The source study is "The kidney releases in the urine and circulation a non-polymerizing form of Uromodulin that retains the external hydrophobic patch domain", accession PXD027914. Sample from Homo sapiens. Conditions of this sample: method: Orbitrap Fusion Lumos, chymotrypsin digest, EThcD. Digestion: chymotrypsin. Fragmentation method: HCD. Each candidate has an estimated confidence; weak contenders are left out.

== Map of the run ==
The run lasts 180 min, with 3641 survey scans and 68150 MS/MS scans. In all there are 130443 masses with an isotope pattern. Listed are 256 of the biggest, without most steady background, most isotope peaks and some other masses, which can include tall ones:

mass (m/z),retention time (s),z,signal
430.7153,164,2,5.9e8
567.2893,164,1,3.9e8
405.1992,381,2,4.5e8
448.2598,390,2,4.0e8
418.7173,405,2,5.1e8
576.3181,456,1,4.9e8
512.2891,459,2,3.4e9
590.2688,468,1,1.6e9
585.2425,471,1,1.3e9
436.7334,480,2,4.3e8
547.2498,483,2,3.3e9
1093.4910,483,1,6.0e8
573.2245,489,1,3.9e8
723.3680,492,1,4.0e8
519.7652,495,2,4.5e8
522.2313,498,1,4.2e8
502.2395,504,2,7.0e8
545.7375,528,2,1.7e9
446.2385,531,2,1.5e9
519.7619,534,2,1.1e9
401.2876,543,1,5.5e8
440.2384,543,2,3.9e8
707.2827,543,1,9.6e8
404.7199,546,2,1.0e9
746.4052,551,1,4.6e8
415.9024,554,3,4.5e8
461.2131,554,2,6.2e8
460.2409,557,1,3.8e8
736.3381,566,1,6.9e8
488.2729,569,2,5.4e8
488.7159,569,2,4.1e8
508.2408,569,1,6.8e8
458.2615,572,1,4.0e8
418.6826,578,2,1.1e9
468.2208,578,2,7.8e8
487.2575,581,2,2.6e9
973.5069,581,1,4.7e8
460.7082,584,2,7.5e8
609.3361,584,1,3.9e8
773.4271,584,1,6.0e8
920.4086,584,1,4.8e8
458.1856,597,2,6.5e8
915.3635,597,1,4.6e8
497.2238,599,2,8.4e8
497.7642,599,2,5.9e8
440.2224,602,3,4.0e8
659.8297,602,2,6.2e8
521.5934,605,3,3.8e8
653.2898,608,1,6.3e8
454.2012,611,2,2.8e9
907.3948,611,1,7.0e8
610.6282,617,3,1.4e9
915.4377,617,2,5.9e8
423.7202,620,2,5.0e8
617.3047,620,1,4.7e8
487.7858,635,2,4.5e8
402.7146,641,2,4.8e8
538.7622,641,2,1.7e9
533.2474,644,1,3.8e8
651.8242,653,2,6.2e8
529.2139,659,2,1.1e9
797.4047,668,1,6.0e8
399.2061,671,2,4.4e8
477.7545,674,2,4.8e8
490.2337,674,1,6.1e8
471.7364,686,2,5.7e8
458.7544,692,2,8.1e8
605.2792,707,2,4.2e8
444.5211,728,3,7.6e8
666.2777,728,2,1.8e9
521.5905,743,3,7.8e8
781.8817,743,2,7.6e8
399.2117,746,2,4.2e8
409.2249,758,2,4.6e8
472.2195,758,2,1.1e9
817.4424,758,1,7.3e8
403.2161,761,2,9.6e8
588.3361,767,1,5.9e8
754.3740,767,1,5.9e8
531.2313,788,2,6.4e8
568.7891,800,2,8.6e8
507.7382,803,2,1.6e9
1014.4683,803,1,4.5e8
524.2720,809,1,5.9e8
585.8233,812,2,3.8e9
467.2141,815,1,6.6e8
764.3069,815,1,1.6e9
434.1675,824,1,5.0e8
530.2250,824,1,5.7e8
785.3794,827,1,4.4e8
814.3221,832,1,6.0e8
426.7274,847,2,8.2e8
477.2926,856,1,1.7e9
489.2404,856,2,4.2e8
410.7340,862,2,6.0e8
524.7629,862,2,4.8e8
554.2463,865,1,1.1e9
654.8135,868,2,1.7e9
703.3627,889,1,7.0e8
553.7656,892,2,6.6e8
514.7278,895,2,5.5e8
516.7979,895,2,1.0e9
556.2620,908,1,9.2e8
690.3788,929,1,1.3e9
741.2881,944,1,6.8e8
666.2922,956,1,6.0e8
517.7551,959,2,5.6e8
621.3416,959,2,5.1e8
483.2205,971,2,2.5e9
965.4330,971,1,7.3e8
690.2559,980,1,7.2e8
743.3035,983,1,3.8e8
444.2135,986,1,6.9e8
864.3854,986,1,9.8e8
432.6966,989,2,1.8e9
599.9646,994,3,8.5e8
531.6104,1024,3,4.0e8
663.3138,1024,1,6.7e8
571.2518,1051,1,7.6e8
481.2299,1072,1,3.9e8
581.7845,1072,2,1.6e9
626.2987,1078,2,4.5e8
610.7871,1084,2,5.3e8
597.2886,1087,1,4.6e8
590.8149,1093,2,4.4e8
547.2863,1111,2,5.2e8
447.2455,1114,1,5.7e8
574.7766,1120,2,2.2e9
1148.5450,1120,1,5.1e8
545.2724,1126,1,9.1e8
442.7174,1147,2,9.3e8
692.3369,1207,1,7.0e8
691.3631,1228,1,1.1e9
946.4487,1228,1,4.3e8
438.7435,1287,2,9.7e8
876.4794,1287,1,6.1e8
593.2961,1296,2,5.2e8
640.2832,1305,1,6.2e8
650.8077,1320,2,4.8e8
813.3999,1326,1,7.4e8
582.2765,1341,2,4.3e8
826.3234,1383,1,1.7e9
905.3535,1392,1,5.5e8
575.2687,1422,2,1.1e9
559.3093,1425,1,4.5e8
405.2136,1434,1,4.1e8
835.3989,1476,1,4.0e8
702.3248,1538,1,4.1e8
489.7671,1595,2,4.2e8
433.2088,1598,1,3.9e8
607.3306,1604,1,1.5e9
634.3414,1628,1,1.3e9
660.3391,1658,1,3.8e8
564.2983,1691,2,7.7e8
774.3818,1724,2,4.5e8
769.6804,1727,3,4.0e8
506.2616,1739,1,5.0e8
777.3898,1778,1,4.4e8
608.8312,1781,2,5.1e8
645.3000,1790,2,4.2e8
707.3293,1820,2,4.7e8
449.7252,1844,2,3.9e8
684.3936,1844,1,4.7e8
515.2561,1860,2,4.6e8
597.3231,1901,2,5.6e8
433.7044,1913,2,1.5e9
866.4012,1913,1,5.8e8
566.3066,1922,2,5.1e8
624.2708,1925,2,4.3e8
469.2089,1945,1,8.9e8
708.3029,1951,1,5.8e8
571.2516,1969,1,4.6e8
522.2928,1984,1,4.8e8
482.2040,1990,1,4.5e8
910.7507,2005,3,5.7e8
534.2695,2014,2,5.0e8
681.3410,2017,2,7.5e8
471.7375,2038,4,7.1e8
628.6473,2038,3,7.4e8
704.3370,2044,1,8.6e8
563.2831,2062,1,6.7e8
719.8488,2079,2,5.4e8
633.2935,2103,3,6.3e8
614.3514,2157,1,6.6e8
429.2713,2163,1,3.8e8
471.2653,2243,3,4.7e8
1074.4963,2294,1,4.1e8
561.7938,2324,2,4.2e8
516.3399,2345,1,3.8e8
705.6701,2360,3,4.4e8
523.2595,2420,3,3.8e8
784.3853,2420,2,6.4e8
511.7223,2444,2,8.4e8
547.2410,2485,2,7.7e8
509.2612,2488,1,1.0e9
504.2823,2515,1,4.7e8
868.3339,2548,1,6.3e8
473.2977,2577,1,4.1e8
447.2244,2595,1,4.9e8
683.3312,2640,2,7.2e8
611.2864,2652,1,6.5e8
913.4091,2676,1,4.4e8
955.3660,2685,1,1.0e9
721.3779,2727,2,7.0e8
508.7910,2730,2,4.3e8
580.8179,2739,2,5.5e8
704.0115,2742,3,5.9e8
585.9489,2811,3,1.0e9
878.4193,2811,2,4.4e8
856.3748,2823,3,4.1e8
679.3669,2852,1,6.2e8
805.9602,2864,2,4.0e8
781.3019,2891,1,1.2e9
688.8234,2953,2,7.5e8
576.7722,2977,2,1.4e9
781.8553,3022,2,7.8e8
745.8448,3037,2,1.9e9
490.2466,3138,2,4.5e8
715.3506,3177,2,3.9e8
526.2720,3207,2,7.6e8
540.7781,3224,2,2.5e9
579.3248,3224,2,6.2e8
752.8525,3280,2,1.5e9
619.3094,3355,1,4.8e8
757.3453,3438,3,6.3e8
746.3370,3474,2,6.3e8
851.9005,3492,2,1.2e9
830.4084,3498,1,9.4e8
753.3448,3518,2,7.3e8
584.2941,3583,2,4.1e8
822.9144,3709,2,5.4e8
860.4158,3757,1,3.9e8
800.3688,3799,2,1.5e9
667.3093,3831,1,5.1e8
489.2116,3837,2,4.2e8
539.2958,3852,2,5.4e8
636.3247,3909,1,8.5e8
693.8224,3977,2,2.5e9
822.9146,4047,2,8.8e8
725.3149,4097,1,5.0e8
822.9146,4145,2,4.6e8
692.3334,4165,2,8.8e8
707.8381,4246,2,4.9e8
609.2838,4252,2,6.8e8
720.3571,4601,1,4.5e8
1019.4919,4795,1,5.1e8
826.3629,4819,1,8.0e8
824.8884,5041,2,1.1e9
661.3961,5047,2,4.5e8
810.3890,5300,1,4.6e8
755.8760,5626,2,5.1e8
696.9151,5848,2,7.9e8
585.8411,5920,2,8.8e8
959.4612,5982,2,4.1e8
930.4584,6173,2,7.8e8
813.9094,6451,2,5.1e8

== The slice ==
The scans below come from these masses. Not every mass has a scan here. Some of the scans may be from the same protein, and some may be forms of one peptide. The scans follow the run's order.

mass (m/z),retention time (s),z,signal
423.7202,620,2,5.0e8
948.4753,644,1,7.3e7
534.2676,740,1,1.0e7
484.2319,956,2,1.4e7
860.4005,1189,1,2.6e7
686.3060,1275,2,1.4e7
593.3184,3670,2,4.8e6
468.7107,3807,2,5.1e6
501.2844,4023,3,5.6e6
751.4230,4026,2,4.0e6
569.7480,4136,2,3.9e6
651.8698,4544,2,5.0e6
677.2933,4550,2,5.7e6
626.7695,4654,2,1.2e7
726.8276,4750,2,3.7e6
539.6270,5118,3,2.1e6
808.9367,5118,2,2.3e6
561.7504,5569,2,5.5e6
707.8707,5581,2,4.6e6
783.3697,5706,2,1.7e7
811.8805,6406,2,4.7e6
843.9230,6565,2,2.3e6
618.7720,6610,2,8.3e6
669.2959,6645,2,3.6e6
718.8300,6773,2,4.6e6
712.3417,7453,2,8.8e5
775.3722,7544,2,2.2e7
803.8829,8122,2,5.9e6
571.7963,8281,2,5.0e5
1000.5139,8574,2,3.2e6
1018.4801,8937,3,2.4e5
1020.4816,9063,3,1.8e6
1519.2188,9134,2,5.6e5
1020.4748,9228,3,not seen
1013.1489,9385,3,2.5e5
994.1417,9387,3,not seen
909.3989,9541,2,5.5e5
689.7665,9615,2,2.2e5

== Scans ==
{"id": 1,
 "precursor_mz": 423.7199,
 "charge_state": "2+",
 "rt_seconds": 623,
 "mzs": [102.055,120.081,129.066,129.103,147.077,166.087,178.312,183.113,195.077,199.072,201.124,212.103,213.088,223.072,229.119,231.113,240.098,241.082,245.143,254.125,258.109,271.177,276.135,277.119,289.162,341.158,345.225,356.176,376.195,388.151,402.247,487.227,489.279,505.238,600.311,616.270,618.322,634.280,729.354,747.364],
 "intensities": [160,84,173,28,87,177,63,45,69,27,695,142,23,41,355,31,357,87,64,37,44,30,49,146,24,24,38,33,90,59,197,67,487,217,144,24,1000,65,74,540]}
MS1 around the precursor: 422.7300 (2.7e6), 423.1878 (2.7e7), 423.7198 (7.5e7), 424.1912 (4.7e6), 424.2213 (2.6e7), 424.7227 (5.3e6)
Assignment: VEESGGRL - 99%
Labelled peaks: 102.055 -> immonium E, 201.124 -> a2, 229.119 -> b2, 245.143 -> y5 2+, 271.177 -> y2-NH3, 345.225 -> y3, 402.247 -> y4, 489.279 -> y5, 600.311 -> y6-H2O, 618.322 -> y6, 729.354 -> y7-H2O, 747.364 -> y7

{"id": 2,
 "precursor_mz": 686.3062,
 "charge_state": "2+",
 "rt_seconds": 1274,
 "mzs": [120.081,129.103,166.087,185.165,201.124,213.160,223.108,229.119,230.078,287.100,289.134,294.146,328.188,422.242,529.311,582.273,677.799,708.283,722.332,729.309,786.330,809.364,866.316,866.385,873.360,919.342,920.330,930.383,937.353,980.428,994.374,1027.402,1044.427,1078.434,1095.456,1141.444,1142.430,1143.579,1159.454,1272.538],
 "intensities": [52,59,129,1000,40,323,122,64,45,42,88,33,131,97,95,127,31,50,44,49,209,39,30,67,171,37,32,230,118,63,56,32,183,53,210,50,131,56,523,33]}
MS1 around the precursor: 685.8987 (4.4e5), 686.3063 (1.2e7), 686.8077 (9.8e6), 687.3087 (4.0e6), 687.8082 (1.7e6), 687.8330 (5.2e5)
Assignment: VIDNGSGM(+15.99)C(+57.02)KAGF - 99%
Labelled peaks: 120.081 -> immonium F, 166.087 -> y1, 185.165 -> a2, 201.124 -> int ID-CO, 213.160 -> b2, 223.108 -> y2, 229.119 -> int ID, 230.078 -> int DN, 287.100 -> int DNG, 289.134 -> int C(+57.02)K, 294.146 -> y3, 328.188 -> b3, 422.242 -> y4, 582.273 -> y5, 677.799 -> precursor-NH3 2+, 722.332 -> y7-CH4SO, 729.309 -> y6, 786.330 -> y7, 809.364 -> y8-CH4SO, 866.385 -> y9-CH4SO, 873.360 -> y8, 930.383 -> y9, 980.428 -> y10-CH4SO, 1027.402 -> y10-NH3, 1044.427 -> y10, 1095.456 -> y11-CH4SO, 1141.444 -> y11-H2O, 1142.430 -> y11-NH3, 1159.454 -> y11, 1272.538 -> y12

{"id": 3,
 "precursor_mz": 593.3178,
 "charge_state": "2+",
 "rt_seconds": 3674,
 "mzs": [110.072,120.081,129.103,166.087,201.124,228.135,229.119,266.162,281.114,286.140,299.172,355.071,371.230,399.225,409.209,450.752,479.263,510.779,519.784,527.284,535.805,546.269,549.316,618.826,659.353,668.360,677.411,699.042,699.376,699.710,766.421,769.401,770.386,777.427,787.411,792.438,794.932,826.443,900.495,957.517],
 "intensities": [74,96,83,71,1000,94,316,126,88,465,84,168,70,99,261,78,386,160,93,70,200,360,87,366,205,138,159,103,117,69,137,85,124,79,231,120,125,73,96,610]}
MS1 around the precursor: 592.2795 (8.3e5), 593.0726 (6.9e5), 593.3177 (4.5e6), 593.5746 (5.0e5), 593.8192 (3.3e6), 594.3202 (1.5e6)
Assignment: DLGLQIHKDF - 99%
Labelled peaks: 110.072 -> immonium H, 120.081 -> immonium F, 166.087 -> y1, 201.124 -> a2, 229.119 -> b2, 266.162 -> int HK, 281.114 -> y2, 286.140 -> b3, 299.172 -> int GLQ, 371.230 -> a4, 399.225 -> b4, 409.209 -> y3, 450.752 -> y7 2+, 479.263 -> y8 2+, 510.779 -> b9 2+, 527.284 -> b5, 535.805 -> y9 2+, 546.269 -> y4, 659.353 -> y5, 769.401 -> y6-H2O, 770.386 -> y6-NH3, 777.427 -> b7, 787.411 -> y6, 900.495 -> y7, 957.517 -> y8

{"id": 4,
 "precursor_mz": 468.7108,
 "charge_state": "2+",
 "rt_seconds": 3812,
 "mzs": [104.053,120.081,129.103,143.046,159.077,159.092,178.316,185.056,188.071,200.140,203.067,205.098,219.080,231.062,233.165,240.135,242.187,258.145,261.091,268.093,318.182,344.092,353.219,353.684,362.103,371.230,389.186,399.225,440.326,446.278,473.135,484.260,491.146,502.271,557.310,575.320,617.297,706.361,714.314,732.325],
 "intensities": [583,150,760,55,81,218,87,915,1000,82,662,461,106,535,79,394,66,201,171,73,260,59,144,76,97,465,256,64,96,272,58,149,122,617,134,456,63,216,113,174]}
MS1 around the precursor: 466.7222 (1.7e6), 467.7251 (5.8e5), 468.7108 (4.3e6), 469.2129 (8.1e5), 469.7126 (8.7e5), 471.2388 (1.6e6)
Assignment: DDMEKIW - 99%
Labelled peaks: 104.053 -> immonium M, 159.092 -> immonium W, 203.067 -> a2, 205.098 -> y1, 231.062 -> b2, 240.135 -> int EK-H2O, 242.187 -> int KI, 258.145 -> int EK, 261.091 -> int ME, 318.182 -> y2, 344.092 -> b3-H2O, 353.219 -> int EKI-H2O, 353.684 -> y5 2+, 362.103 -> b3, 371.230 -> int EKI, 389.186 -> int MEK, 446.278 -> y3, 473.135 -> b4-H2O, 491.146 -> b4, 502.271 -> int MEKI, 557.310 -> y4-H2O, 575.320 -> y4, 706.361 -> y5, 714.314 -> b6-H2O, 732.325 -> b6

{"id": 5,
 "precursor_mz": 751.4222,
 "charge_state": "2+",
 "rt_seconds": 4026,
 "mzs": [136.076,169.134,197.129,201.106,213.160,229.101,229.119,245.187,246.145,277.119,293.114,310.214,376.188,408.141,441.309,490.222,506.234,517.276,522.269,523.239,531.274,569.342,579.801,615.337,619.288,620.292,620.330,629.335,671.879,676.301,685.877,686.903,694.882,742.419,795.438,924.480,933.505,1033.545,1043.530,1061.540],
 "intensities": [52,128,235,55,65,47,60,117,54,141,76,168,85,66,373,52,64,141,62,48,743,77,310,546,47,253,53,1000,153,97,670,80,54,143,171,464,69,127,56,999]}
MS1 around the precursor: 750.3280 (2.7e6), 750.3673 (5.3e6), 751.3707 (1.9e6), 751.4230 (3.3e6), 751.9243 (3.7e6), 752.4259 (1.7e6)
Assignment: ELRVAPEEHPVLL - 98%
Labelled peaks: 169.134 -> int PV-CO, 197.129 -> int PV, 213.160 -> int VL, 245.187 -> y2, 310.214 -> int PVL, 441.309 -> y4, 522.269 -> b9-H2O 2+, 531.274 -> b9 2+, 569.342 -> b5, 579.801 -> b10 2+, 620.330 -> b11-H2O 2+, 629.335 -> b11 2+, 685.877 -> b12 2+, 686.903 -> y12 2+, 742.419 -> precursor-H2O 2+, 795.438 -> b7, 924.480 -> b8, 933.505 -> y8, 1033.545 -> a9, 1043.530 -> b9-H2O, 1061.540 -> b9

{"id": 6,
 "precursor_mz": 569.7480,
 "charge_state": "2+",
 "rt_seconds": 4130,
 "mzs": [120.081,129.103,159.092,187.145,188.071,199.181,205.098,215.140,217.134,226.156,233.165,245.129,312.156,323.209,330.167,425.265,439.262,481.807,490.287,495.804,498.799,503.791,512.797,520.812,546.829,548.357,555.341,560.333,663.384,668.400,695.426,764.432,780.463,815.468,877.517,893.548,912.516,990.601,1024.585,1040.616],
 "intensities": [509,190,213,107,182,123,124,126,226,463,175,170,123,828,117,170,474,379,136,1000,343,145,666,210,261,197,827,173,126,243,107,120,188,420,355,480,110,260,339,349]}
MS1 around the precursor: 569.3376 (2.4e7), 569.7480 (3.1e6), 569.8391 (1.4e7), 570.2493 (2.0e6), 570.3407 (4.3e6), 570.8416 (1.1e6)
Assignment: unknown

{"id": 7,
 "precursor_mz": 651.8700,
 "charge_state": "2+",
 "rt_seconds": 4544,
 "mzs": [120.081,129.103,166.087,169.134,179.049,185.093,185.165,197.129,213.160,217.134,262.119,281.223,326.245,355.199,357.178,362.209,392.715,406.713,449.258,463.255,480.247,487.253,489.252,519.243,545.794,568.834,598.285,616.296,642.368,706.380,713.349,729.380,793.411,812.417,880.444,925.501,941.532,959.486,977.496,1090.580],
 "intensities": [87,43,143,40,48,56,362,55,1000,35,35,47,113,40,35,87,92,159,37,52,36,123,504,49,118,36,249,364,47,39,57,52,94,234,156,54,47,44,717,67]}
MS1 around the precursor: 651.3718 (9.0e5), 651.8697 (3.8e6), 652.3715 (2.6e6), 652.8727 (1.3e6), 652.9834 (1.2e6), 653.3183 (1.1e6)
Assignment: VLLPSSSKEPVF - 99%
Labelled peaks: 120.081 -> immonium F, 166.087 -> y1, 169.134 -> int PV-CO, 185.093 -> int PS, 185.165 -> a2, 197.129 -> int PV, 213.160 -> b2, 326.245 -> b3, 355.199 -> int KEP, 362.209 -> y3, 480.247 -> y9-H2O 2+, 487.253 -> int PSSSK, 489.252 -> y9 2+, 545.794 -> y10 2+, 616.296 -> int PSSSKE, 706.380 -> y6, 793.411 -> y7, 880.444 -> y8, 941.532 -> b9, 959.486 -> y9-H2O, 977.496 -> y9, 1090.580 -> y10

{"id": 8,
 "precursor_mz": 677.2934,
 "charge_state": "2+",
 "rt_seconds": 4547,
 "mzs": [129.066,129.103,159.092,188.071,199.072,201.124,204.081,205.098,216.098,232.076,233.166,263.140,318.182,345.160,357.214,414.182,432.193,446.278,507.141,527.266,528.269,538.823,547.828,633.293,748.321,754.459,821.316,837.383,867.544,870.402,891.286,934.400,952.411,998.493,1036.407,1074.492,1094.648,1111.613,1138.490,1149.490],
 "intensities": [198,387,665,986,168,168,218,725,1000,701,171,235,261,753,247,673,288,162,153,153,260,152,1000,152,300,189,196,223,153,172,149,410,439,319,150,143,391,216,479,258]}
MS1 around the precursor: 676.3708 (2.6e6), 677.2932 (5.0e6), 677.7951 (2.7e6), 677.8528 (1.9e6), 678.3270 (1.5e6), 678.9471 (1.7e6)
Relative to scan 4, the neutral mass is about 417.17 Da heavier. The peaks in common include that scan's y1, y2 and y3. Shifted by that mass: that scan's b6 to 1149.490 (b9 here).
Assignment: TNWDDM(+15.99)EKIW - 99%
Labelled peaks: 159.092 -> immonium W, 199.072 -> b2-NH3, 205.098 -> y1, 216.098 -> b2, 318.182 -> y2, 446.278 -> y3, 507.141 -> int DDM(+15.99)E, 837.383 -> y6, 891.286 -> b7-NH3, 934.400 -> y7-H2O, 952.411 -> y7, 1036.407 -> b8, 1074.492 -> y8-CH4SO, 1138.490 -> y8, 1149.490 -> b9

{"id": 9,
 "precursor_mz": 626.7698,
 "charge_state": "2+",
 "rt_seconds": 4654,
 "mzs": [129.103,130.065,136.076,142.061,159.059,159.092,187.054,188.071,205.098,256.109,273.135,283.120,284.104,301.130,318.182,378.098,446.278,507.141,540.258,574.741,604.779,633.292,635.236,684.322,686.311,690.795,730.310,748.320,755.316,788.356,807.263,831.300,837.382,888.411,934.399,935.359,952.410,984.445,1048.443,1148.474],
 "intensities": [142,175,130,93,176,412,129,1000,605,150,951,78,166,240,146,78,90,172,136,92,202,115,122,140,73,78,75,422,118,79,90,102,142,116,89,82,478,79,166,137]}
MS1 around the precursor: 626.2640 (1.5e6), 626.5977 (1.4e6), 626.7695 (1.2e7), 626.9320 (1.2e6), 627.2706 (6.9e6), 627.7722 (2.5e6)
Compared with scan 8, this peptide measures about 101.05 Da lighter. The peaks in common include that scan's y1, y2, y3, y6 and y7. Shifted by that mass: scan 8's b8 to 935.359 (b7 here), b9 to 1048.443 (b8 here).
Assignment: NWDDM(+15.99)EKIW - 99%
Labelled peaks: 159.092 -> immonium W, 205.098 -> y1, 273.135 -> a2, 283.120 -> b2-H2O, 284.104 -> b2-NH3, 301.130 -> b2, 318.182 -> y2, 378.098 -> int DDM(+15.99), 446.278 -> y3, 507.141 -> int DDM(+15.99)E, 807.263 -> b6, 837.382 -> y6, 888.411 -> y7-CH4SO, 934.399 -> y7-H2O, 935.359 -> b7, 952.410 -> y7, 984.445 -> b8-CH4SO, 1048.443 -> b8

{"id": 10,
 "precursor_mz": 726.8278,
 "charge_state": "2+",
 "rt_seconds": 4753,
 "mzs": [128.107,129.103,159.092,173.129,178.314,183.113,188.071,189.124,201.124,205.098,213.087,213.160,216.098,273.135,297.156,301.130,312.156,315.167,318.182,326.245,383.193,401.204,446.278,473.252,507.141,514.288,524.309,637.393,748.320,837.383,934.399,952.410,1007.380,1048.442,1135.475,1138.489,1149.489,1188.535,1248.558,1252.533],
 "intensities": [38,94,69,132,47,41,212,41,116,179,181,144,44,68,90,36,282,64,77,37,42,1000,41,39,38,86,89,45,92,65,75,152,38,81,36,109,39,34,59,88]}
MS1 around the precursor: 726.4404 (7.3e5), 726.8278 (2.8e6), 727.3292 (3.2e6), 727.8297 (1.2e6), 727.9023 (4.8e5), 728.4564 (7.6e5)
Compared with scan 8, this peptide measures about 99.07 Da heavier. The peaks in common include scan 8's y1, y2, y3, y6, y7 and y8. Shifted by that mass: scan 8's b2 to 315.167 (b3 here), b8 to 1135.475 (b9 here), b9 to 1248.558 (b10 here).
Assignment: VTNWDDM(+15.99)EKIW - 99%
Labelled peaks: 159.092 -> immonium W, 173.129 -> a2, 183.113 -> b2-H2O, 201.124 -> b2, 205.098 -> y1, 297.156 -> b3-H2O, 315.167 -> b3, 318.182 -> y2, 446.278 -> y3, 507.141 -> int DDM(+15.99)E, 837.383 -> y6, 934.399 -> y7-H2O, 952.410 -> y7, 1007.380 -> b8, 1135.475 -> b9, 1138.489 -> y8, 1188.535 -> y9-CH4SO, 1248.558 -> b10, 1252.533 -> y9

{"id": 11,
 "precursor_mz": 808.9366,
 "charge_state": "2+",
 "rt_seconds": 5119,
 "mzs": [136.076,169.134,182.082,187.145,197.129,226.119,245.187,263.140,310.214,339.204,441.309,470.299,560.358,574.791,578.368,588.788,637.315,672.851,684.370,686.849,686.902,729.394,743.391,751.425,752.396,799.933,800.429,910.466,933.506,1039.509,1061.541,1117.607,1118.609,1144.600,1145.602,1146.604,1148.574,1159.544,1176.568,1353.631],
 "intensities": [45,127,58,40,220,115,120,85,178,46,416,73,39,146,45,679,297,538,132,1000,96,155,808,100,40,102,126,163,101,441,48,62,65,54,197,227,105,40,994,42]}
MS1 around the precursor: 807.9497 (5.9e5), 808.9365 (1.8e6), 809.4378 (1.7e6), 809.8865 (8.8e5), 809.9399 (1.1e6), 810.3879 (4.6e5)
Relative to scan 5, this peptide measures about 115.03 Da heavier. Shared peaks include scan 5's y2, y4, y8 and y12 2+. Moved by the same mass, divided by the ion's charge: scan 5's b5 to 684.370 (b6 here), b7 to 910.466 (b8 here), b8 to 1039.509 (b9 here), b9 to 1176.568 (b10 here), b9 2+ to 588.788 (b10 2+ here).
Assignment: N(+0.98)ELRVAPEEHPVLL - 98%
Labelled peaks: 169.134 -> int PV-CO, 197.129 -> int PV, 245.187 -> y2, 310.214 -> int PVL, 441.309 -> y4, 578.368 -> y5, 588.788 -> b10 2+, 637.315 -> b11 2+, 684.370 -> b6, 686.849 -> b12 2+, 686.902 -> y12 2+, 743.391 -> b13 2+, 751.425 -> y13 2+, 799.933 -> precursor-H2O 2+, 800.429 -> precursor-NH3 2+, 910.466 -> b8, 933.506 -> y8, 1039.509 -> b9, 1148.574 -> a10, 1159.544 -> b10-NH3, 1176.568 -> b10

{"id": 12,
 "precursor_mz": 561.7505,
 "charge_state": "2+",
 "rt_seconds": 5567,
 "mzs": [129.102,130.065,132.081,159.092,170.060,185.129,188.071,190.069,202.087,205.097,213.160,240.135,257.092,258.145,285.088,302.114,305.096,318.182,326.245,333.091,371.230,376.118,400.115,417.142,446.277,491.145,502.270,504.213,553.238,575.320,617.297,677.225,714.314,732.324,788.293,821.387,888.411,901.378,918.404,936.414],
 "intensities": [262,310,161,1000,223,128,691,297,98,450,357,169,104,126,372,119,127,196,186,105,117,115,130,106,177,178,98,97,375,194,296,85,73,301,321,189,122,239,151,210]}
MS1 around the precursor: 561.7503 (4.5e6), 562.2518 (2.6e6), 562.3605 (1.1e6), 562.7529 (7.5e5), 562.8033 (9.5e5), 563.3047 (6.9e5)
Against scan 4, this peptide measures about 186.08 Da heavier. The peaks in common include scan 4's y1, y2, y3 and y4. Moved by the same mass: scan 4's b2 to 417.142 (b3 here), b4 to 677.225 (b5 here), b6 to 918.404 (b7 here).
Assignment: WDDMEKIW - 99%
Labelled peaks: 159.092 -> immonium W, 205.097 -> y1, 240.135 -> int EK-H2O, 258.145 -> int EK, 302.114 -> b2, 318.182 -> y2, 371.230 -> int EKI, 376.118 -> int DME, 417.142 -> b3, 446.277 -> y3, 491.145 -> int DDME, 502.270 -> int MEKI, 504.213 -> int DMEK, 553.238 -> precursor-NH3 2+, 575.320 -> y4, 677.225 -> b5, 788.293 -> b6-NH3, 821.387 -> y6, 901.378 -> b7-NH3, 918.404 -> b7, 936.414 -> y7

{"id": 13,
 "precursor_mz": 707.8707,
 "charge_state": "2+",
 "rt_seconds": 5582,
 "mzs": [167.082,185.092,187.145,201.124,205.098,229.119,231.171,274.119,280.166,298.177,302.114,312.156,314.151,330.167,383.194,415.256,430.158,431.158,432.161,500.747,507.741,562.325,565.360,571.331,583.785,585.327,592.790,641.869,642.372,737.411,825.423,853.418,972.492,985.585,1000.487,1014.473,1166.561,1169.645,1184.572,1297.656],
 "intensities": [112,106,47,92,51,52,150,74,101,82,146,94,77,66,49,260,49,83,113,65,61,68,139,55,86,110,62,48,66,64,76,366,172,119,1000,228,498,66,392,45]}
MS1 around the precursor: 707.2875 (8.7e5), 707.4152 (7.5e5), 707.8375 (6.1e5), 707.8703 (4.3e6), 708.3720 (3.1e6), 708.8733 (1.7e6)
Assignment: AGDDAPRAVFPSIV - 90%
Labelled peaks: 167.082 -> int PS-H2O, 185.092 -> int PS, 201.124 -> int SI, 231.171 -> y2, 280.166 -> int PSI-H2O, 298.177 -> int PSI, 415.256 -> y4, 430.158 -> b5, 500.747 -> b10 2+, 562.325 -> y5, 583.785 -> b12-H2O 2+, 592.790 -> b12 2+, 825.423 -> a9, 853.418 -> b9, 972.492 -> a10, 985.585 -> y9, 1000.487 -> b10, 1166.561 -> b12-H2O, 1184.572 -> b12, 1297.656 -> b13

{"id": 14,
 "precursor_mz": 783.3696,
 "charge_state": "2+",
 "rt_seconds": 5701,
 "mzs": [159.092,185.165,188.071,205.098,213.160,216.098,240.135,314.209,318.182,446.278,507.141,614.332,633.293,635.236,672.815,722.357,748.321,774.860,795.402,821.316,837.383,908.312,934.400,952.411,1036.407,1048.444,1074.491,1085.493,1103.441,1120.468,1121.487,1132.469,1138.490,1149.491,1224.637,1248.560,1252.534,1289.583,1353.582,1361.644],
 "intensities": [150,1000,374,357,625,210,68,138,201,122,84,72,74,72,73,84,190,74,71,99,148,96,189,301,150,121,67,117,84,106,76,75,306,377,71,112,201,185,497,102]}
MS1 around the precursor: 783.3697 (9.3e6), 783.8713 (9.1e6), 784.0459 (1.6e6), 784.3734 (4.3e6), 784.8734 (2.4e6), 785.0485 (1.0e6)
Compared with scan 10, this peptide measures about 113.08 Da heavier. The peaks in common include that scan's y1, y2, y3, y6, y7, y8 and y9. Moved by the same mass: scan 10's b2 to 314.209 (b3 here), b8 to 1120.468 (b9 here), b9 to 1248.560 (b10 here), b10 to 1361.644 (b11 here).
Assignment: IVTNWDDM(+15.99)EKIW - 99%
Labelled peaks: 159.092 -> immonium W, 185.165 -> a2, 205.098 -> y1, 213.160 -> b2, 216.098 -> int TN, 314.209 -> b3, 318.182 -> y2, 446.278 -> y3, 507.141 -> int DDM(+15.99)E, 614.332 -> b5, 672.815 -> b11-NH3 2+, 722.357 -> y5, 774.860 -> precursor-NH3 2+, 837.383 -> y6, 934.400 -> y7-H2O, 952.411 -> y7, 1074.491 -> y8-CH4SO, 1103.441 -> b9-NH3, 1120.468 -> b9, 1138.490 -> y8, 1248.560 -> b10, 1252.534 -> y9, 1289.583 -> y10-CH4SO, 1353.582 -> y10, 1361.644 -> b11

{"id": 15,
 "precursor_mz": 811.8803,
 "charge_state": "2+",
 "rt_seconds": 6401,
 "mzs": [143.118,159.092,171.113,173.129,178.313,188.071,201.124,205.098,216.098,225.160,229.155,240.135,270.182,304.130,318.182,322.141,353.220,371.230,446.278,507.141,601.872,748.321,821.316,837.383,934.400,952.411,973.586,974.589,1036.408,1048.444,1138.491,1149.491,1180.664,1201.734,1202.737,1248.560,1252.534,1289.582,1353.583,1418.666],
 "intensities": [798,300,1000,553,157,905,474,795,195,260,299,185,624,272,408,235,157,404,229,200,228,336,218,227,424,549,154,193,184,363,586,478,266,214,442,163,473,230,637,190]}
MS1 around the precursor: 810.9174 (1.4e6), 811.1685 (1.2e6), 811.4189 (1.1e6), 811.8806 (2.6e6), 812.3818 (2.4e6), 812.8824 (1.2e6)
Against scan 14, the neutral mass is about 57.02 Da heavier. Shared peaks include that scan's y1, y2, y3, y6, y7, y8, y9 and y10. Moved by the same mass: that scan's b2 to 270.182 (b3 here), b3 to 371.230 (b4 here), b11 to 1418.666 (b12 here).
Assignment: GIVTNWDDM(+15.99)EKIW - 99%
Labelled peaks: 143.118 -> a2, 159.092 -> immonium W, 171.113 -> b2, 173.129 -> int VT-CO, 201.124 -> int VT, 205.098 -> y1, 216.098 -> int TN, 270.182 -> b3, 318.182 -> y2, 353.220 -> b4-H2O, 371.230 -> b4, 446.278 -> y3, 507.141 -> int DDM(+15.99)E, 837.383 -> y6, 934.400 -> y7-H2O, 952.411 -> y7, 1048.444 -> b9, 1138.491 -> y8, 1252.534 -> y9, 1289.582 -> y10-CH4SO, 1353.583 -> y10, 1418.666 -> b12

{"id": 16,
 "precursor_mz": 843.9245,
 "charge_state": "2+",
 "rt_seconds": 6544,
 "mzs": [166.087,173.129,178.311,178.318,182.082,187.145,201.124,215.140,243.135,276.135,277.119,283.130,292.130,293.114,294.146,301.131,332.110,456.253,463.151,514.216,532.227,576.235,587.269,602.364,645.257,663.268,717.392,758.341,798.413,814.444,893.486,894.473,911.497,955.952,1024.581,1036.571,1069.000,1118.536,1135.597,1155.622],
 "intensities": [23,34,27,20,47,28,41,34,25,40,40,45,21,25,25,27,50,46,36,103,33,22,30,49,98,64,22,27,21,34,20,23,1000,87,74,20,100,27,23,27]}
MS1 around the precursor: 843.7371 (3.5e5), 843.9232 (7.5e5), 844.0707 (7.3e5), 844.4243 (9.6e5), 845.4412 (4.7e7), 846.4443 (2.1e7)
Assignment: SITDDMIPPDSNIRL - 99%
Labelled peaks: 173.129 -> a2, 187.145 -> int IT-CO, 201.124 -> b2, 215.140 -> int IT, 332.110 -> int TDD, 456.253 -> y8 2+, 463.151 -> int TDDM, 514.216 -> b5-H2O, 532.227 -> b5, 602.364 -> y5, 645.257 -> b6-H2O, 663.268 -> b6, 717.392 -> y6, 758.341 -> b7-H2O, 814.444 -> y7, 893.486 -> y8-H2O, 894.473 -> y8-NH3, 911.497 -> y8, 1024.581 -> y9, 1155.622 -> y10

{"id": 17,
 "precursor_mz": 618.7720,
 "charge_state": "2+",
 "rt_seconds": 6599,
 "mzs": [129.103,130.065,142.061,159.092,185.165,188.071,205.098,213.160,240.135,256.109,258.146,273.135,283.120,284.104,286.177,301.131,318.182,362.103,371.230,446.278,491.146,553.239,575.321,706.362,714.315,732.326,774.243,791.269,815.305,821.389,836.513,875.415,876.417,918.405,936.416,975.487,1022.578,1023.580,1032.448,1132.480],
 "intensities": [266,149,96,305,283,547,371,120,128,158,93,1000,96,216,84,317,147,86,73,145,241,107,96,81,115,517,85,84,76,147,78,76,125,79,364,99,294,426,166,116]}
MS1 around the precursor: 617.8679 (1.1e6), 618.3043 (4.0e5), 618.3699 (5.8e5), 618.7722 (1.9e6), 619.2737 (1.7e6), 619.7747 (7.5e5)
Compared with scan 9, the neutral mass is about 16.00 Da lighter. Shared peaks include that scan's b2, y1, y2 and y3. Shifted by that mass: that scan's b6 to 791.269, b8 to 1032.448, y6 to 821.389, y7 to 936.416.
Assignment: NWDDMEKIW - 99%
Labelled peaks: 159.092 -> immonium W, 205.098 -> y1, 240.135 -> int EK-H2O, 258.146 -> int EK, 273.135 -> a2, 283.120 -> b2-H2O, 284.104 -> b2-NH3, 301.131 -> b2, 318.182 -> y2, 362.103 -> int DDM, 371.230 -> int EKI, 446.278 -> y3, 491.146 -> int DDME, 553.239 -> y8-NH3 2+, 575.321 -> y4, 706.362 -> y5, 774.243 -> b6-NH3, 791.269 -> b6, 821.389 -> y6, 918.405 -> y7-H2O, 936.416 -> y7, 1032.448 -> b8

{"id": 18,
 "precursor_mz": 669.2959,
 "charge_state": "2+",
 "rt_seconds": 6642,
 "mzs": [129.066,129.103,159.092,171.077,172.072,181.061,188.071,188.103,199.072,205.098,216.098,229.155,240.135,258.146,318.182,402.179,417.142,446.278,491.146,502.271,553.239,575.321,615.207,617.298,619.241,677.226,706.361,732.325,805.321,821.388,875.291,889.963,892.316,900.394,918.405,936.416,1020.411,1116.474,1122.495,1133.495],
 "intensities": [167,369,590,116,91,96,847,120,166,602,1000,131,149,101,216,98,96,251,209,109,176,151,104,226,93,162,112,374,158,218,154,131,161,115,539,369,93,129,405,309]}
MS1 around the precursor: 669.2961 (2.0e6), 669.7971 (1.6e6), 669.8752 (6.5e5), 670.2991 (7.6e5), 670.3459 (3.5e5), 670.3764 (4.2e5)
Against scan 8, this peptide measures about 16.00 Da lighter. The peaks in common include scan 8's b2, y1, y2 and y3. Shifted by that mass: that scan's b8 to 1020.411, b9 to 1133.495, y6 to 821.388, y7 to 936.416, y8 to 1122.495.
Assignment: TNWDDMEKIW - 99%
Labelled peaks: 159.092 -> immonium W, 188.103 -> a2, 199.072 -> b2-NH3, 205.098 -> y1, 216.098 -> b2, 240.135 -> int EK-H2O, 258.146 -> int EK, 318.182 -> y2, 402.179 -> b3, 417.142 -> int WDD, 446.278 -> y3, 491.146 -> int DDME, 502.271 -> int MEKI, 553.239 -> y8-NH3 2+, 575.321 -> y4, 615.207 -> b5-NH3, 706.361 -> y5, 821.388 -> y6, 875.291 -> b7-NH3, 892.316 -> b7, 918.405 -> y7-H2O, 936.416 -> y7, 1020.411 -> b8, 1116.474 -> b9-NH3, 1122.495 -> y8, 1133.495 -> b9

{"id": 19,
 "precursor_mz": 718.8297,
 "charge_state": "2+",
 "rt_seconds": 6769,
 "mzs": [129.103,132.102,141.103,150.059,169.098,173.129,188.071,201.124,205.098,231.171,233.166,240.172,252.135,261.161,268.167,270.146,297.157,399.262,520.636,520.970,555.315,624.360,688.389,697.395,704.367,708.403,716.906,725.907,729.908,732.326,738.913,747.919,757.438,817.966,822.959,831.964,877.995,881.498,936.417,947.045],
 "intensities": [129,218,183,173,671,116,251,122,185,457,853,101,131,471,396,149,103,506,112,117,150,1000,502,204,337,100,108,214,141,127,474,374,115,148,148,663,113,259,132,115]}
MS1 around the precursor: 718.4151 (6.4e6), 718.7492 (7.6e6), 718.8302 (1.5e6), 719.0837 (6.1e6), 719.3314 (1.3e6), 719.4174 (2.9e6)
Against scan 10, the neutral mass is about 16.00 Da lighter. Recurring here: scan 10's b2 and y1. Shifted by that mass: scan 10's y7 to 936.417.
Assignment: VTNWDDMEKIW - 80% or none of these - 20%
Labelled peaks: 173.129 -> a2, 201.124 -> b2, 205.098 -> y1, 297.157 -> b3-H2O, 936.417 -> y7

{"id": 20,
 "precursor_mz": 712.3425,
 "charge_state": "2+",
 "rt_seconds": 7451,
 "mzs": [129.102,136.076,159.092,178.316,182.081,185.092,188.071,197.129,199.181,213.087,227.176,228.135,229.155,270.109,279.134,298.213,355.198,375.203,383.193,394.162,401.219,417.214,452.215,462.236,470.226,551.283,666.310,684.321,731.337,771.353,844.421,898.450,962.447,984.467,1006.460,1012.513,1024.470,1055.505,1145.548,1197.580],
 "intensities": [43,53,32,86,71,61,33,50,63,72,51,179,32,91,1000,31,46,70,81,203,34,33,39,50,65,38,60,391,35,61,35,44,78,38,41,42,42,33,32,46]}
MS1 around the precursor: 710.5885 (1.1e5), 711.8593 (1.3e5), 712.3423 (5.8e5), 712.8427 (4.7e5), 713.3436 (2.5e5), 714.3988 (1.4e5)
Assignment: LNFSPGN(+0.98)LSVDPY - 95%
Labelled peaks: 136.076 -> immonium Y, 182.081 -> y1, 185.092 -> int SP, 213.087 -> int DP, 228.135 -> b2, 270.109 -> int PGN(+0.98), 279.134 -> y2, 375.203 -> b3, 383.193 -> int PGN(+0.98)L, 394.162 -> y3, 462.236 -> b4, 470.226 -> int PGN(+0.98)LS, 731.337 -> b7, 844.421 -> b8, 962.447 -> y9, 1012.513 -> b10-H2O, 1145.548 -> b11

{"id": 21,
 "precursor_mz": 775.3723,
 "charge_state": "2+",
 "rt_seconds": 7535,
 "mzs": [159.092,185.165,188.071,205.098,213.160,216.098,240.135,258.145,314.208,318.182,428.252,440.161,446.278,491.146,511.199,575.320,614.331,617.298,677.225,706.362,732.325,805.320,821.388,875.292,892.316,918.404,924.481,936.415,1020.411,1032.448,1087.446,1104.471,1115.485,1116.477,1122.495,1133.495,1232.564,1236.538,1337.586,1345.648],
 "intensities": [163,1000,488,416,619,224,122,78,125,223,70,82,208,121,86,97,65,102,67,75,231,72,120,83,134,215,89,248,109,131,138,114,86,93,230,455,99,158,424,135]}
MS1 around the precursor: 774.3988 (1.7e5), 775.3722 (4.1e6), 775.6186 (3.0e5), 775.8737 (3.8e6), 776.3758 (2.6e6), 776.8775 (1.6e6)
Relative to scan 14, this peptide measures about 15.99 Da lighter. Shared peaks include scan 14's b2, b3, b5, y1, y2 and y3. Moved by the same mass: scan 14's b9 to 1104.471, b10 to 1232.564, b11 to 1345.648, y5 to 706.362, y6 to 821.388.
Assignment: IVTNWDDMEKIW - 99%
Labelled peaks: 159.092 -> immonium W, 185.165 -> a2, 205.098 -> y1, 213.160 -> b2, 216.098 -> int TN, 240.135 -> int EK-H2O, 258.145 -> int EK, 314.208 -> b3, 318.182 -> y2, 428.252 -> b4, 446.278 -> y3, 491.146 -> int DDME, 575.320 -> y4, 614.331 -> b5, 706.362 -> y5, 821.388 -> y6, 918.404 -> y7-H2O, 936.415 -> y7, 1087.446 -> b9-NH3, 1104.471 -> b9, 1122.495 -> y8, 1232.564 -> b10, 1236.538 -> y9, 1337.586 -> y10, 1345.648 -> b11

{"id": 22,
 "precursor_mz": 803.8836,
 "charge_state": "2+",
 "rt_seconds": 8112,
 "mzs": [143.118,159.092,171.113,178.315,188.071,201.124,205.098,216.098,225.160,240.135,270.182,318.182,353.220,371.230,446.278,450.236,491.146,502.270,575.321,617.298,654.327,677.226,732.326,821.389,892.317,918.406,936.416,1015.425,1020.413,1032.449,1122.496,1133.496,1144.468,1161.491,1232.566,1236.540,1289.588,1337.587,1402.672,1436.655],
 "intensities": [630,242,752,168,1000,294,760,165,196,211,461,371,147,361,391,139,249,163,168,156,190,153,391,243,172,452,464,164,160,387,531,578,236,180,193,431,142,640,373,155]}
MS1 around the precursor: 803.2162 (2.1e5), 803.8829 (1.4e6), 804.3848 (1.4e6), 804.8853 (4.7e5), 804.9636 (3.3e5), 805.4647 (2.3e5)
Compared with scan 15, this peptide measures about 15.99 Da lighter. Shared peaks include scan 15's b2, b3, b4, y1, y2 and y3. Shifted by that mass: that scan's b9 to 1032.449, b12 to 1402.672, y6 to 821.389, y7 to 936.416, y8 to 1122.496.
Assignment: GIVTNWDDMEKIW - 99%
Labelled peaks: 143.118 -> a2, 159.092 -> immonium W, 171.113 -> b2, 201.124 -> int VT, 205.098 -> y1, 216.098 -> int TN, 270.182 -> b3, 318.182 -> y2, 353.220 -> b4-H2O, 371.230 -> b4, 446.278 -> y3, 491.146 -> int DDME, 502.270 -> int MEKI, 575.321 -> y4, 654.327 -> b6-NH3, 821.389 -> y6, 918.406 -> y7-H2O, 936.416 -> y7, 1015.425 -> b9-NH3, 1032.449 -> b9, 1122.496 -> y8, 1133.496 -> a10, 1144.468 -> b10-NH3, 1161.491 -> b10, 1236.540 -> y9, 1289.588 -> b11, 1337.587 -> y10, 1402.672 -> b12, 1436.655 -> y11

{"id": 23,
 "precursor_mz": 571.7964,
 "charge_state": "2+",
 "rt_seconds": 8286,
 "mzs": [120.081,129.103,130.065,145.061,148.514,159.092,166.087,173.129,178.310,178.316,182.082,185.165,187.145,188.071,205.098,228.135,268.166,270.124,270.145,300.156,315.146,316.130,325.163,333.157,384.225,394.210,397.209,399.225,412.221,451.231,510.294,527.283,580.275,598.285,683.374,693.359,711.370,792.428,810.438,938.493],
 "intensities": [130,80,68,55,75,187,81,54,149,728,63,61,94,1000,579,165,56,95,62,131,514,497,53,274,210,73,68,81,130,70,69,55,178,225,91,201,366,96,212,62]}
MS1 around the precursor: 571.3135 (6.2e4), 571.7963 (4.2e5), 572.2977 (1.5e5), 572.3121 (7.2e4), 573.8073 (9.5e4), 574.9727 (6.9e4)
Assignment: SGGPLGELVQW - 99%
Labelled peaks: 145.061 -> b2, 159.092 -> immonium W, 205.098 -> y1, 228.135 -> int VQ, 268.166 -> int GPL, 300.156 -> int LGE, 315.146 -> y2-H2O, 316.130 -> y2-NH3, 333.157 -> y2, 384.225 -> a5, 394.210 -> b5-H2O, 397.209 -> int PLGE, 399.225 -> int GELV, 412.221 -> b5, 451.231 -> b6-H2O, 510.294 -> int PLGEL, 580.275 -> b7-H2O, 598.285 -> b7, 683.374 -> a8, 693.359 -> b8-H2O, 711.370 -> b8, 792.428 -> b9-H2O, 810.438 -> b9, 938.493 -> b10

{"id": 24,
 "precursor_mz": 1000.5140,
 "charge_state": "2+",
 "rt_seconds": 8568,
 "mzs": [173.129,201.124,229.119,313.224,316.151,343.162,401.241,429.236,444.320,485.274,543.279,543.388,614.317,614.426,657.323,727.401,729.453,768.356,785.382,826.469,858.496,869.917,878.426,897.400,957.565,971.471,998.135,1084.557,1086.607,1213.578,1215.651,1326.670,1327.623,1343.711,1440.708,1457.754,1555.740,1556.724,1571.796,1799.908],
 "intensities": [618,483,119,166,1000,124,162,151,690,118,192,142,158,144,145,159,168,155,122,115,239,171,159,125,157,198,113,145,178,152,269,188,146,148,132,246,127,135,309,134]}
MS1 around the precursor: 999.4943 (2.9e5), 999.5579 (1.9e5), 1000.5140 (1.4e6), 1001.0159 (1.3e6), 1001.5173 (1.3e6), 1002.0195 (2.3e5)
Assignment: TVDLNNQEEVEDAVKAIL - 99%
Labelled peaks: 173.129 -> a2, 201.124 -> b2, 229.119 -> int DL, 313.224 -> int KAI, 316.151 -> b3, 343.162 -> int DLN, 401.241 -> a4, 429.236 -> b4, 444.320 -> y4, 543.279 -> b5, 543.388 -> y5, 614.426 -> y6, 657.323 -> b6, 729.453 -> y7, 768.356 -> b7-NH3, 785.382 -> b7, 858.496 -> y8, 869.917 -> b16-NH3 2+, 878.426 -> b16 2+, 897.400 -> b8-NH3, 957.565 -> y9, 1086.607 -> y10, 1215.651 -> y11, 1343.711 -> y12, 1457.754 -> y13, 1556.724 -> b14, 1571.796 -> y14, 1799.908 -> y16

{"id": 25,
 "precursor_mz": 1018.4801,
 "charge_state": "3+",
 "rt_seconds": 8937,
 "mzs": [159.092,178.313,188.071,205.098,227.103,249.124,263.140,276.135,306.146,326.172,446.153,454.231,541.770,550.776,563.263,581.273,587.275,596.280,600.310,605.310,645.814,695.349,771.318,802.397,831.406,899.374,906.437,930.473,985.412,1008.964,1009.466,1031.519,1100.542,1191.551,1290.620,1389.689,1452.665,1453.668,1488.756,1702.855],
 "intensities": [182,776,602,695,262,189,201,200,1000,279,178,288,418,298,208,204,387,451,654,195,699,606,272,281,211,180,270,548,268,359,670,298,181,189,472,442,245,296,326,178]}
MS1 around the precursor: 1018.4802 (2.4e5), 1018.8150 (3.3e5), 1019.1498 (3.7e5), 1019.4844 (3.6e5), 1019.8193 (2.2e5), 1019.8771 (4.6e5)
Assignment: M(+15.99)ISRTPEVTC(+57.02)VVVDVSQDDPEVQFTW - 99%
Labelled peaks: 159.092 -> immonium W, 205.098 -> y1, 227.103 -> int PE, 249.124 -> int FT, 276.135 -> int QF, 306.146 -> y2, 326.172 -> int PEV, 446.153 -> int SQDD, 454.231 -> int PEVQ, 563.263 -> y4-H2O, 581.273 -> y4, 587.275 -> b10-H2O 2+, 596.280 -> b10 2+, 605.310 -> b5, 645.814 -> b11 2+, 695.349 -> b12 2+, 802.397 -> b14 2+, 831.406 -> b7, 906.437 -> y7, 930.473 -> b8, 1031.519 -> b9, 1191.551 -> b10, 1290.620 -> b11, 1389.689 -> b12, 1488.756 -> b13, 1702.855 -> b15

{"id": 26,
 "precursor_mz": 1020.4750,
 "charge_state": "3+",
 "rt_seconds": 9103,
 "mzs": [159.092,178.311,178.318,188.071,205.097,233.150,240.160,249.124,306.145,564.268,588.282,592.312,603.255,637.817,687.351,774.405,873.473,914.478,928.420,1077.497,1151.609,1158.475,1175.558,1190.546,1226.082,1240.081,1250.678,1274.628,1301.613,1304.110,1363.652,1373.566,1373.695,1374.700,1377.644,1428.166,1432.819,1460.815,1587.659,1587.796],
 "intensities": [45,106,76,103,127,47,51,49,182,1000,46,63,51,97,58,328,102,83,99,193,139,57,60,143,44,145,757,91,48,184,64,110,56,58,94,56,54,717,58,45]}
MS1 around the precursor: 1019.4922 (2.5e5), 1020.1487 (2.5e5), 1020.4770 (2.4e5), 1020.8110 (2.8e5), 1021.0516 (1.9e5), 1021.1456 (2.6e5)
Assignment: MISRTPEVTC(+57.02)VVVDVSQDDPEVQFTW plus a sodium ion in place of a proton (+21.982 Da), site not determined - 90%
Labelled peaks: 159.092 -> immonium W, 205.097 -> y1, 306.145 -> y2, 588.282 -> b10 2+, 637.817 -> b11 2+, 687.351 -> b12 2+, 914.478 -> b8, 1077.497 -> b19 2+, 1158.475 -> y9, 1175.558 -> b10, 1190.546 -> b21 2+, 1240.081 -> b22 2+, 1274.628 -> b11, 1304.110 -> b23 2+, 1373.566 -> y11, 1373.695 -> b12, 1374.700 -> b12 isotope, 1377.644 -> b24 2+, 1428.166 -> b25 2+, 1587.659 -> y13, 1587.796 -> b14

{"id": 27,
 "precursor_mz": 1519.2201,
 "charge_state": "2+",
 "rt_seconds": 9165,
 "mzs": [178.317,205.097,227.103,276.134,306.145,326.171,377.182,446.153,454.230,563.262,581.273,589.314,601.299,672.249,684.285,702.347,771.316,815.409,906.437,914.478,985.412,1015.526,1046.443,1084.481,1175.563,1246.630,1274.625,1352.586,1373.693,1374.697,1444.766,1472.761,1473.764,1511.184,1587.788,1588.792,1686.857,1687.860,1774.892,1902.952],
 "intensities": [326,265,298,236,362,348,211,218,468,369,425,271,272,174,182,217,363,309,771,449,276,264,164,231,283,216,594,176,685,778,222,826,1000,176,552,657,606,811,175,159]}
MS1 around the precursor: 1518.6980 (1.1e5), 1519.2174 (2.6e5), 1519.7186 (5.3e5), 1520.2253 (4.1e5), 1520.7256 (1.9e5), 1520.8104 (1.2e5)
Compared with scan 25, this peptide measures about 15.99 Da lighter. The peaks in common include that scan's y1, y2, y4 and y7. Shifted by that mass: that scan's b5 to 589.314, b7 to 815.409, b8 to 914.478, b9 to 1015.526, b10 to 1175.563.
Assignment: MISRTPEVTC(+57.02)VVVDVSQDDPEVQFTW - 99%
Labelled peaks: 205.097 -> y1, 227.103 -> int PE, 276.134 -> int QF, 306.145 -> y2, 326.171 -> int PEV, 377.182 -> int QFT, 446.153 -> int SQDD, 454.230 -> int PEVQ, 563.262 -> y4-H2O, 581.273 -> y4, 589.314 -> b5, 601.299 -> int PEVQF, 702.347 -> int PEVQFT, 815.409 -> b7, 906.437 -> y7, 914.478 -> b8, 1015.526 -> b9, 1175.563 -> b10, 1246.630 -> a11, 1274.625 -> b11, 1373.693 -> b12, 1374.697 -> b12 isotope, 1444.766 -> a13, 1472.761 -> b13, 1473.764 -> b13 isotope, 1587.788 -> b14, 1588.792 -> b14 isotope, 1686.857 -> b15, 1687.860 -> b15 isotope

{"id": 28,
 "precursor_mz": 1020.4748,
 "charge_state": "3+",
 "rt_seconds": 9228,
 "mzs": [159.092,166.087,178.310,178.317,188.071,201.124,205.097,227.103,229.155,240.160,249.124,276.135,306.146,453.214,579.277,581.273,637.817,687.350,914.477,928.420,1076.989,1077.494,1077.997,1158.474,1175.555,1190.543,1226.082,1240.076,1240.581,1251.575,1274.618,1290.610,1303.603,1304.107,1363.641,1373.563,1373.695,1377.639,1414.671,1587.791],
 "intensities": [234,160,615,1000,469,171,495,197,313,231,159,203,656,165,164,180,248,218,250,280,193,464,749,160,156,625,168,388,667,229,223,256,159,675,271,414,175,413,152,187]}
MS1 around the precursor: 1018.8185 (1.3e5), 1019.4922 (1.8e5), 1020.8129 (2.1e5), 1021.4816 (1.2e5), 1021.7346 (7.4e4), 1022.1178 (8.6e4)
The same precursor as scan 26, but 2 min later. A modification may sit on another residue here, which would move the fragments between the two sites. The peaks in common include scan 26's b21 2+, b22 2+, b23 2+, b24 2+, y1, y2, y9 and y11.
Assignment: MISRTPEVTC(+57.02)VVVDVSQDDPEVQFTW, carrying a sodium ion in place of a proton (+21.982 Da) at an undetermined site - 90%
Labelled peaks: 159.092 -> immonium W, 201.124 -> int IS, 205.097 -> y1, 227.103 -> int PE, 249.124 -> int FT, 276.135 -> int QF, 306.146 -> y2, 453.214 -> y3, 579.277 -> b10-H2O 2+, 581.273 -> y4, 637.817 -> b11 2+, 687.350 -> b12 2+, 914.477 -> b8, 1077.494 -> b19 2+, 1077.997 -> b19 2+ isotope, 1158.474 -> y9, 1175.555 -> b10, 1190.543 -> b21 2+, 1240.076 -> b22 2+, 1240.581 -> b22 2+ isotope, 1274.618 -> b11, 1304.107 -> b23 2+, 1373.563 -> y11, 1373.695 -> b12, 1377.639 -> b24 2+, 1587.791 -> b14

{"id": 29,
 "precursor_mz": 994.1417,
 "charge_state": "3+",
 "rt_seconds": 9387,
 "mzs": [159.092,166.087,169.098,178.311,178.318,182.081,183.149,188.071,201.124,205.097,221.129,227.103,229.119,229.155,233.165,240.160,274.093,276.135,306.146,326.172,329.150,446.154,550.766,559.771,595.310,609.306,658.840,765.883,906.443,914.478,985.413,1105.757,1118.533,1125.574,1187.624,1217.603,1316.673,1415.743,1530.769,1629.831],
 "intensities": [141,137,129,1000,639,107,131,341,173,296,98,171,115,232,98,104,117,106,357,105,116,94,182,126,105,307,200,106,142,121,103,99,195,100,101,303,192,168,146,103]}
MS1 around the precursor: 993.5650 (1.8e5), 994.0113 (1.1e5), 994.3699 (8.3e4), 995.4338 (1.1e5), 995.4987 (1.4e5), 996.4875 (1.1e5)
Against scan 27, the neutral mass is about 57.02 Da lighter. Recurring here: scan 27's b8, y1, y2 and y7. Shifted by that mass: scan 27's b10 to 1118.533, b11 to 1217.603, b12 to 1316.673, b13 to 1415.743, b14 to 1530.769.
Assignment: MISRTPEVTCVVVDVSQDDPEVQFTW - 90%
Labelled peaks: 159.092 -> immonium W, 201.124 -> int IS, 205.097 -> y1, 227.103 -> int PE, 229.119 -> int EV, 276.135 -> int QF, 306.146 -> y2, 326.172 -> int PEV, 446.154 -> int SQDD, 550.766 -> b10-H2O 2+, 559.771 -> b10 2+, 609.306 -> b11 2+, 658.840 -> b12 2+, 765.883 -> b14 2+, 906.443 -> y7, 914.478 -> b8, 1118.533 -> b10, 1217.603 -> b11, 1316.673 -> b12, 1415.743 -> b13, 1530.769 -> b14, 1629.831 -> b15

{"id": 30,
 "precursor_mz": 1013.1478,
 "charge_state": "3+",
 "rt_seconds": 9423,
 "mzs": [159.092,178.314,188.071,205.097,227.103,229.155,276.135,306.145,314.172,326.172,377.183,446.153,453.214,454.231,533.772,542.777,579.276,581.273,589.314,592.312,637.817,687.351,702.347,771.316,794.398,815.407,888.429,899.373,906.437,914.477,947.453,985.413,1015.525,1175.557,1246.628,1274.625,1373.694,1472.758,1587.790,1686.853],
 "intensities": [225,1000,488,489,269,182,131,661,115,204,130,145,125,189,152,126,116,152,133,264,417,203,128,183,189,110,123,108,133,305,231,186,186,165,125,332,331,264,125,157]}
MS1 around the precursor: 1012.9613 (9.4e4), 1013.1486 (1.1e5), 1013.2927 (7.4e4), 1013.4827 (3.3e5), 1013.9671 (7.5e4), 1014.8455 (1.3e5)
The same neutral mass as scan 27, in a different charge state, but 4 min later. Shared peaks include that scan's b12, b13, b14, b15, y1, y2, y4 and y7.
Assignment: MISRTPEVTC(+57.02)VVVDVSQDDPEVQFTW - 99%
Labelled peaks: 159.092 -> immonium W, 205.097 -> y1, 227.103 -> int PE, 276.135 -> int QF, 306.145 -> y2, 314.172 -> int VVD, 326.172 -> int PEV, 377.183 -> int QFT, 446.153 -> int SQDD, 453.214 -> y3, 454.231 -> int PEVQ, 579.276 -> b10-H2O 2+, 581.273 -> y4, 589.314 -> b5, 637.817 -> b11 2+, 687.351 -> b12 2+, 702.347 -> int PEVQFT, 794.398 -> b14 2+, 815.407 -> b7, 888.429 -> y7-H2O, 906.437 -> y7, 914.477 -> b8, 1015.525 -> b9, 1175.557 -> b10, 1246.628 -> a11, 1274.625 -> b11, 1373.694 -> b12, 1472.758 -> b13, 1587.790 -> b14, 1686.853 -> b15

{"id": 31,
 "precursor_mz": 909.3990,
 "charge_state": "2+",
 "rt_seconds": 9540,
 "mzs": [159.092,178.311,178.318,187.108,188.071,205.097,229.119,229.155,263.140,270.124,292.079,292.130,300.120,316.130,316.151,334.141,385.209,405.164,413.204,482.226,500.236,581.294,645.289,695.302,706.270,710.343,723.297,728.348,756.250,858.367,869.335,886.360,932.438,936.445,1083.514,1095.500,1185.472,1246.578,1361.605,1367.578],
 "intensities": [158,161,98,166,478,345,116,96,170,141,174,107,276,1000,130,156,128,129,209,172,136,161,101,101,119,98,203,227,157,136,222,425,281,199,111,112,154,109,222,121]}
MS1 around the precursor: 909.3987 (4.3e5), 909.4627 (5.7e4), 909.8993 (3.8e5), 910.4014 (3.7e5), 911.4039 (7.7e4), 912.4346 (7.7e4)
Assignment: C(+57.02)MINGFYPSDISVEW - 99%
Labelled peaks: 159.092 -> immonium W, 187.108 -> int SV, 205.097 -> y1, 229.119 -> int DI, 292.079 -> b2, 300.120 -> int PSD, 316.130 -> y2-H2O, 316.151 -> int SDI, 334.141 -> y2, 405.164 -> b3, 413.204 -> int PSDI, 500.236 -> int PSDIS, 695.302 -> a6, 706.270 -> b6-NH3, 723.297 -> b6, 858.367 -> a7, 869.335 -> b7-NH3, 886.360 -> b7, 932.438 -> y8, 1095.500 -> y9, 1185.472 -> b10, 1367.578 -> b12-H2O

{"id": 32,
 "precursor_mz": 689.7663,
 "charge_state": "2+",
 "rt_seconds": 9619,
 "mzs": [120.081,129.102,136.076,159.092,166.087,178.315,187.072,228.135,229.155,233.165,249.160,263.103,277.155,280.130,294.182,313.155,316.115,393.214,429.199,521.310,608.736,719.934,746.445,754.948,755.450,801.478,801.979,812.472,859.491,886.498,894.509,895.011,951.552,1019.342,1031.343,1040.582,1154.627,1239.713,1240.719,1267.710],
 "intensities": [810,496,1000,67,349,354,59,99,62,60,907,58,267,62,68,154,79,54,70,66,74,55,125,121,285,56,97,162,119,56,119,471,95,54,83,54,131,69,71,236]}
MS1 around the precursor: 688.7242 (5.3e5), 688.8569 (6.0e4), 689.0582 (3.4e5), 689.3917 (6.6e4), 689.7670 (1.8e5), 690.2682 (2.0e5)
Assignment: no peptide assigned

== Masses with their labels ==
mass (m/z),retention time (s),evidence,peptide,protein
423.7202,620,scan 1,VEESGGRL,-
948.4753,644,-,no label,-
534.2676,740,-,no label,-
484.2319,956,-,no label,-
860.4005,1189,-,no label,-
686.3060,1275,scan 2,VIDNGSGM(+15.99)C(+57.02)KAGF,ACTG1 (or a close relative)
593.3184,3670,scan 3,DLGLQIHKDF,LBP
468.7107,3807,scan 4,DDMEKIW,ACTG1 (or a close relative)
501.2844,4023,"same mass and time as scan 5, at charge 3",ELRVAPEEHPVLL,ACTG1 (or a close relative)
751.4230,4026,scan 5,ELRVAPEEHPVLL,ACTG1 (or a close relative)
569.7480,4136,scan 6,no label,-
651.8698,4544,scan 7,VLLPSSSKEPVF,LBP
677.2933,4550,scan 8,TNWDDM(+15.99)EKIW,ACTG1 (or a close relative)
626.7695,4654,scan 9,NWDDM(+15.99)EKIW,ACTG1 (or a close relative)
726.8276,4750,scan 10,VTNWDDM(+15.99)EKIW,ACTG1 (or a close relative)
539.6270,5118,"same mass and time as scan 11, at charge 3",N(+0.98)ELRVAPEEHPVLL,ACTG1 (or a close relative)
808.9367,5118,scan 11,N(+0.98)ELRVAPEEHPVLL,ACTG1 (or a close relative)
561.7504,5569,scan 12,WDDMEKIW,ACTG1 (or a close relative)
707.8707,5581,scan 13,AGDDAPRAVFPSIV,ACTG1 (or a close relative)
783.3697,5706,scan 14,IVTNWDDM(+15.99)EKIW,ACTG1 (or a close relative)
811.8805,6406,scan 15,GIVTNWDDM(+15.99)EKIW,ACTG1 (or a close relative)
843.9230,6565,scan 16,SITDDMIPPDSNIRL,LBP
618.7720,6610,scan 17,NWDDMEKIW,ACTG1 (or a close relative)
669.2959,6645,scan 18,TNWDDMEKIW,ACTG1 (or a close relative)
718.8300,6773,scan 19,VTNWDDMEKIW (uncertain),"ACTG1 (or a close relative), if the peptide is right"
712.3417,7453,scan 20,LNFSPGN(+0.98)LSVDPY,LBP
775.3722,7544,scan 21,IVTNWDDMEKIW,ACTG1 (or a close relative)
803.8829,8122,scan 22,GIVTNWDDMEKIW,ACTG1 (or a close relative)
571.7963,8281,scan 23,SGGPLGELVQW,MGAT5
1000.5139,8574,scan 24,TVDLNNQEEVEDAVKAIL,MGAT5
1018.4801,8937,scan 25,M(+15.99)ISRTPEVTC(+57.02)VVVDVSQDDPEVQFTW,-
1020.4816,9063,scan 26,"MISRTPEVTC(+57.02)VVVDVSQDDPEVQFTW and a sodium ion in place of a proton (+21.982 Da), position not fixed by the fragments",-
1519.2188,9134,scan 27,MISRTPEVTC(+57.02)VVVDVSQDDPEVQFTW,-
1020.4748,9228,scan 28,"MISRTPEVTC(+57.02)VVVDVSQDDPEVQFTW and a sodium ion in place of a proton (+21.982 Da), position not fixed by the fragments",-
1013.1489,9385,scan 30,MISRTPEVTC(+57.02)VVVDVSQDDPEVQFTW,-
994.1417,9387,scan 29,MISRTPEVTCVVVDVSQDDPEVQFTW,-
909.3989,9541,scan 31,C(+57.02)MINGFYPSDISVEW,-
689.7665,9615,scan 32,no label,-

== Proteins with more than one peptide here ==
- Scans 2, 4, 5, 8, 9, 10, 11, 12, 13, 14, 15, 17, 18, 21 and 22: 11 peptides of Actin, cytoplasmic 2 (ACTG1, P63261). These scans cover residues 9-35, 74-86 and 92-105 of its 375 residues. Each could also come from a close relative. Scan 19 may belong here too.
- Scans 3, 7, 16 and 20: 4 peptides of Lipopolysaccharide-binding protein (LBP, P18428). These scans cover residues 302-316, 349-361, 368-379 and 460-469 of its 481 residues.
- Scans 23 and 24: 2 peptides of Alpha-1,6-mannosylglycoprotein 6-beta-N-acetylglucosaminyltransferase A (MGAT5, Q09328). These scans cover residues 291-301 and 578-595 of its 741 residues.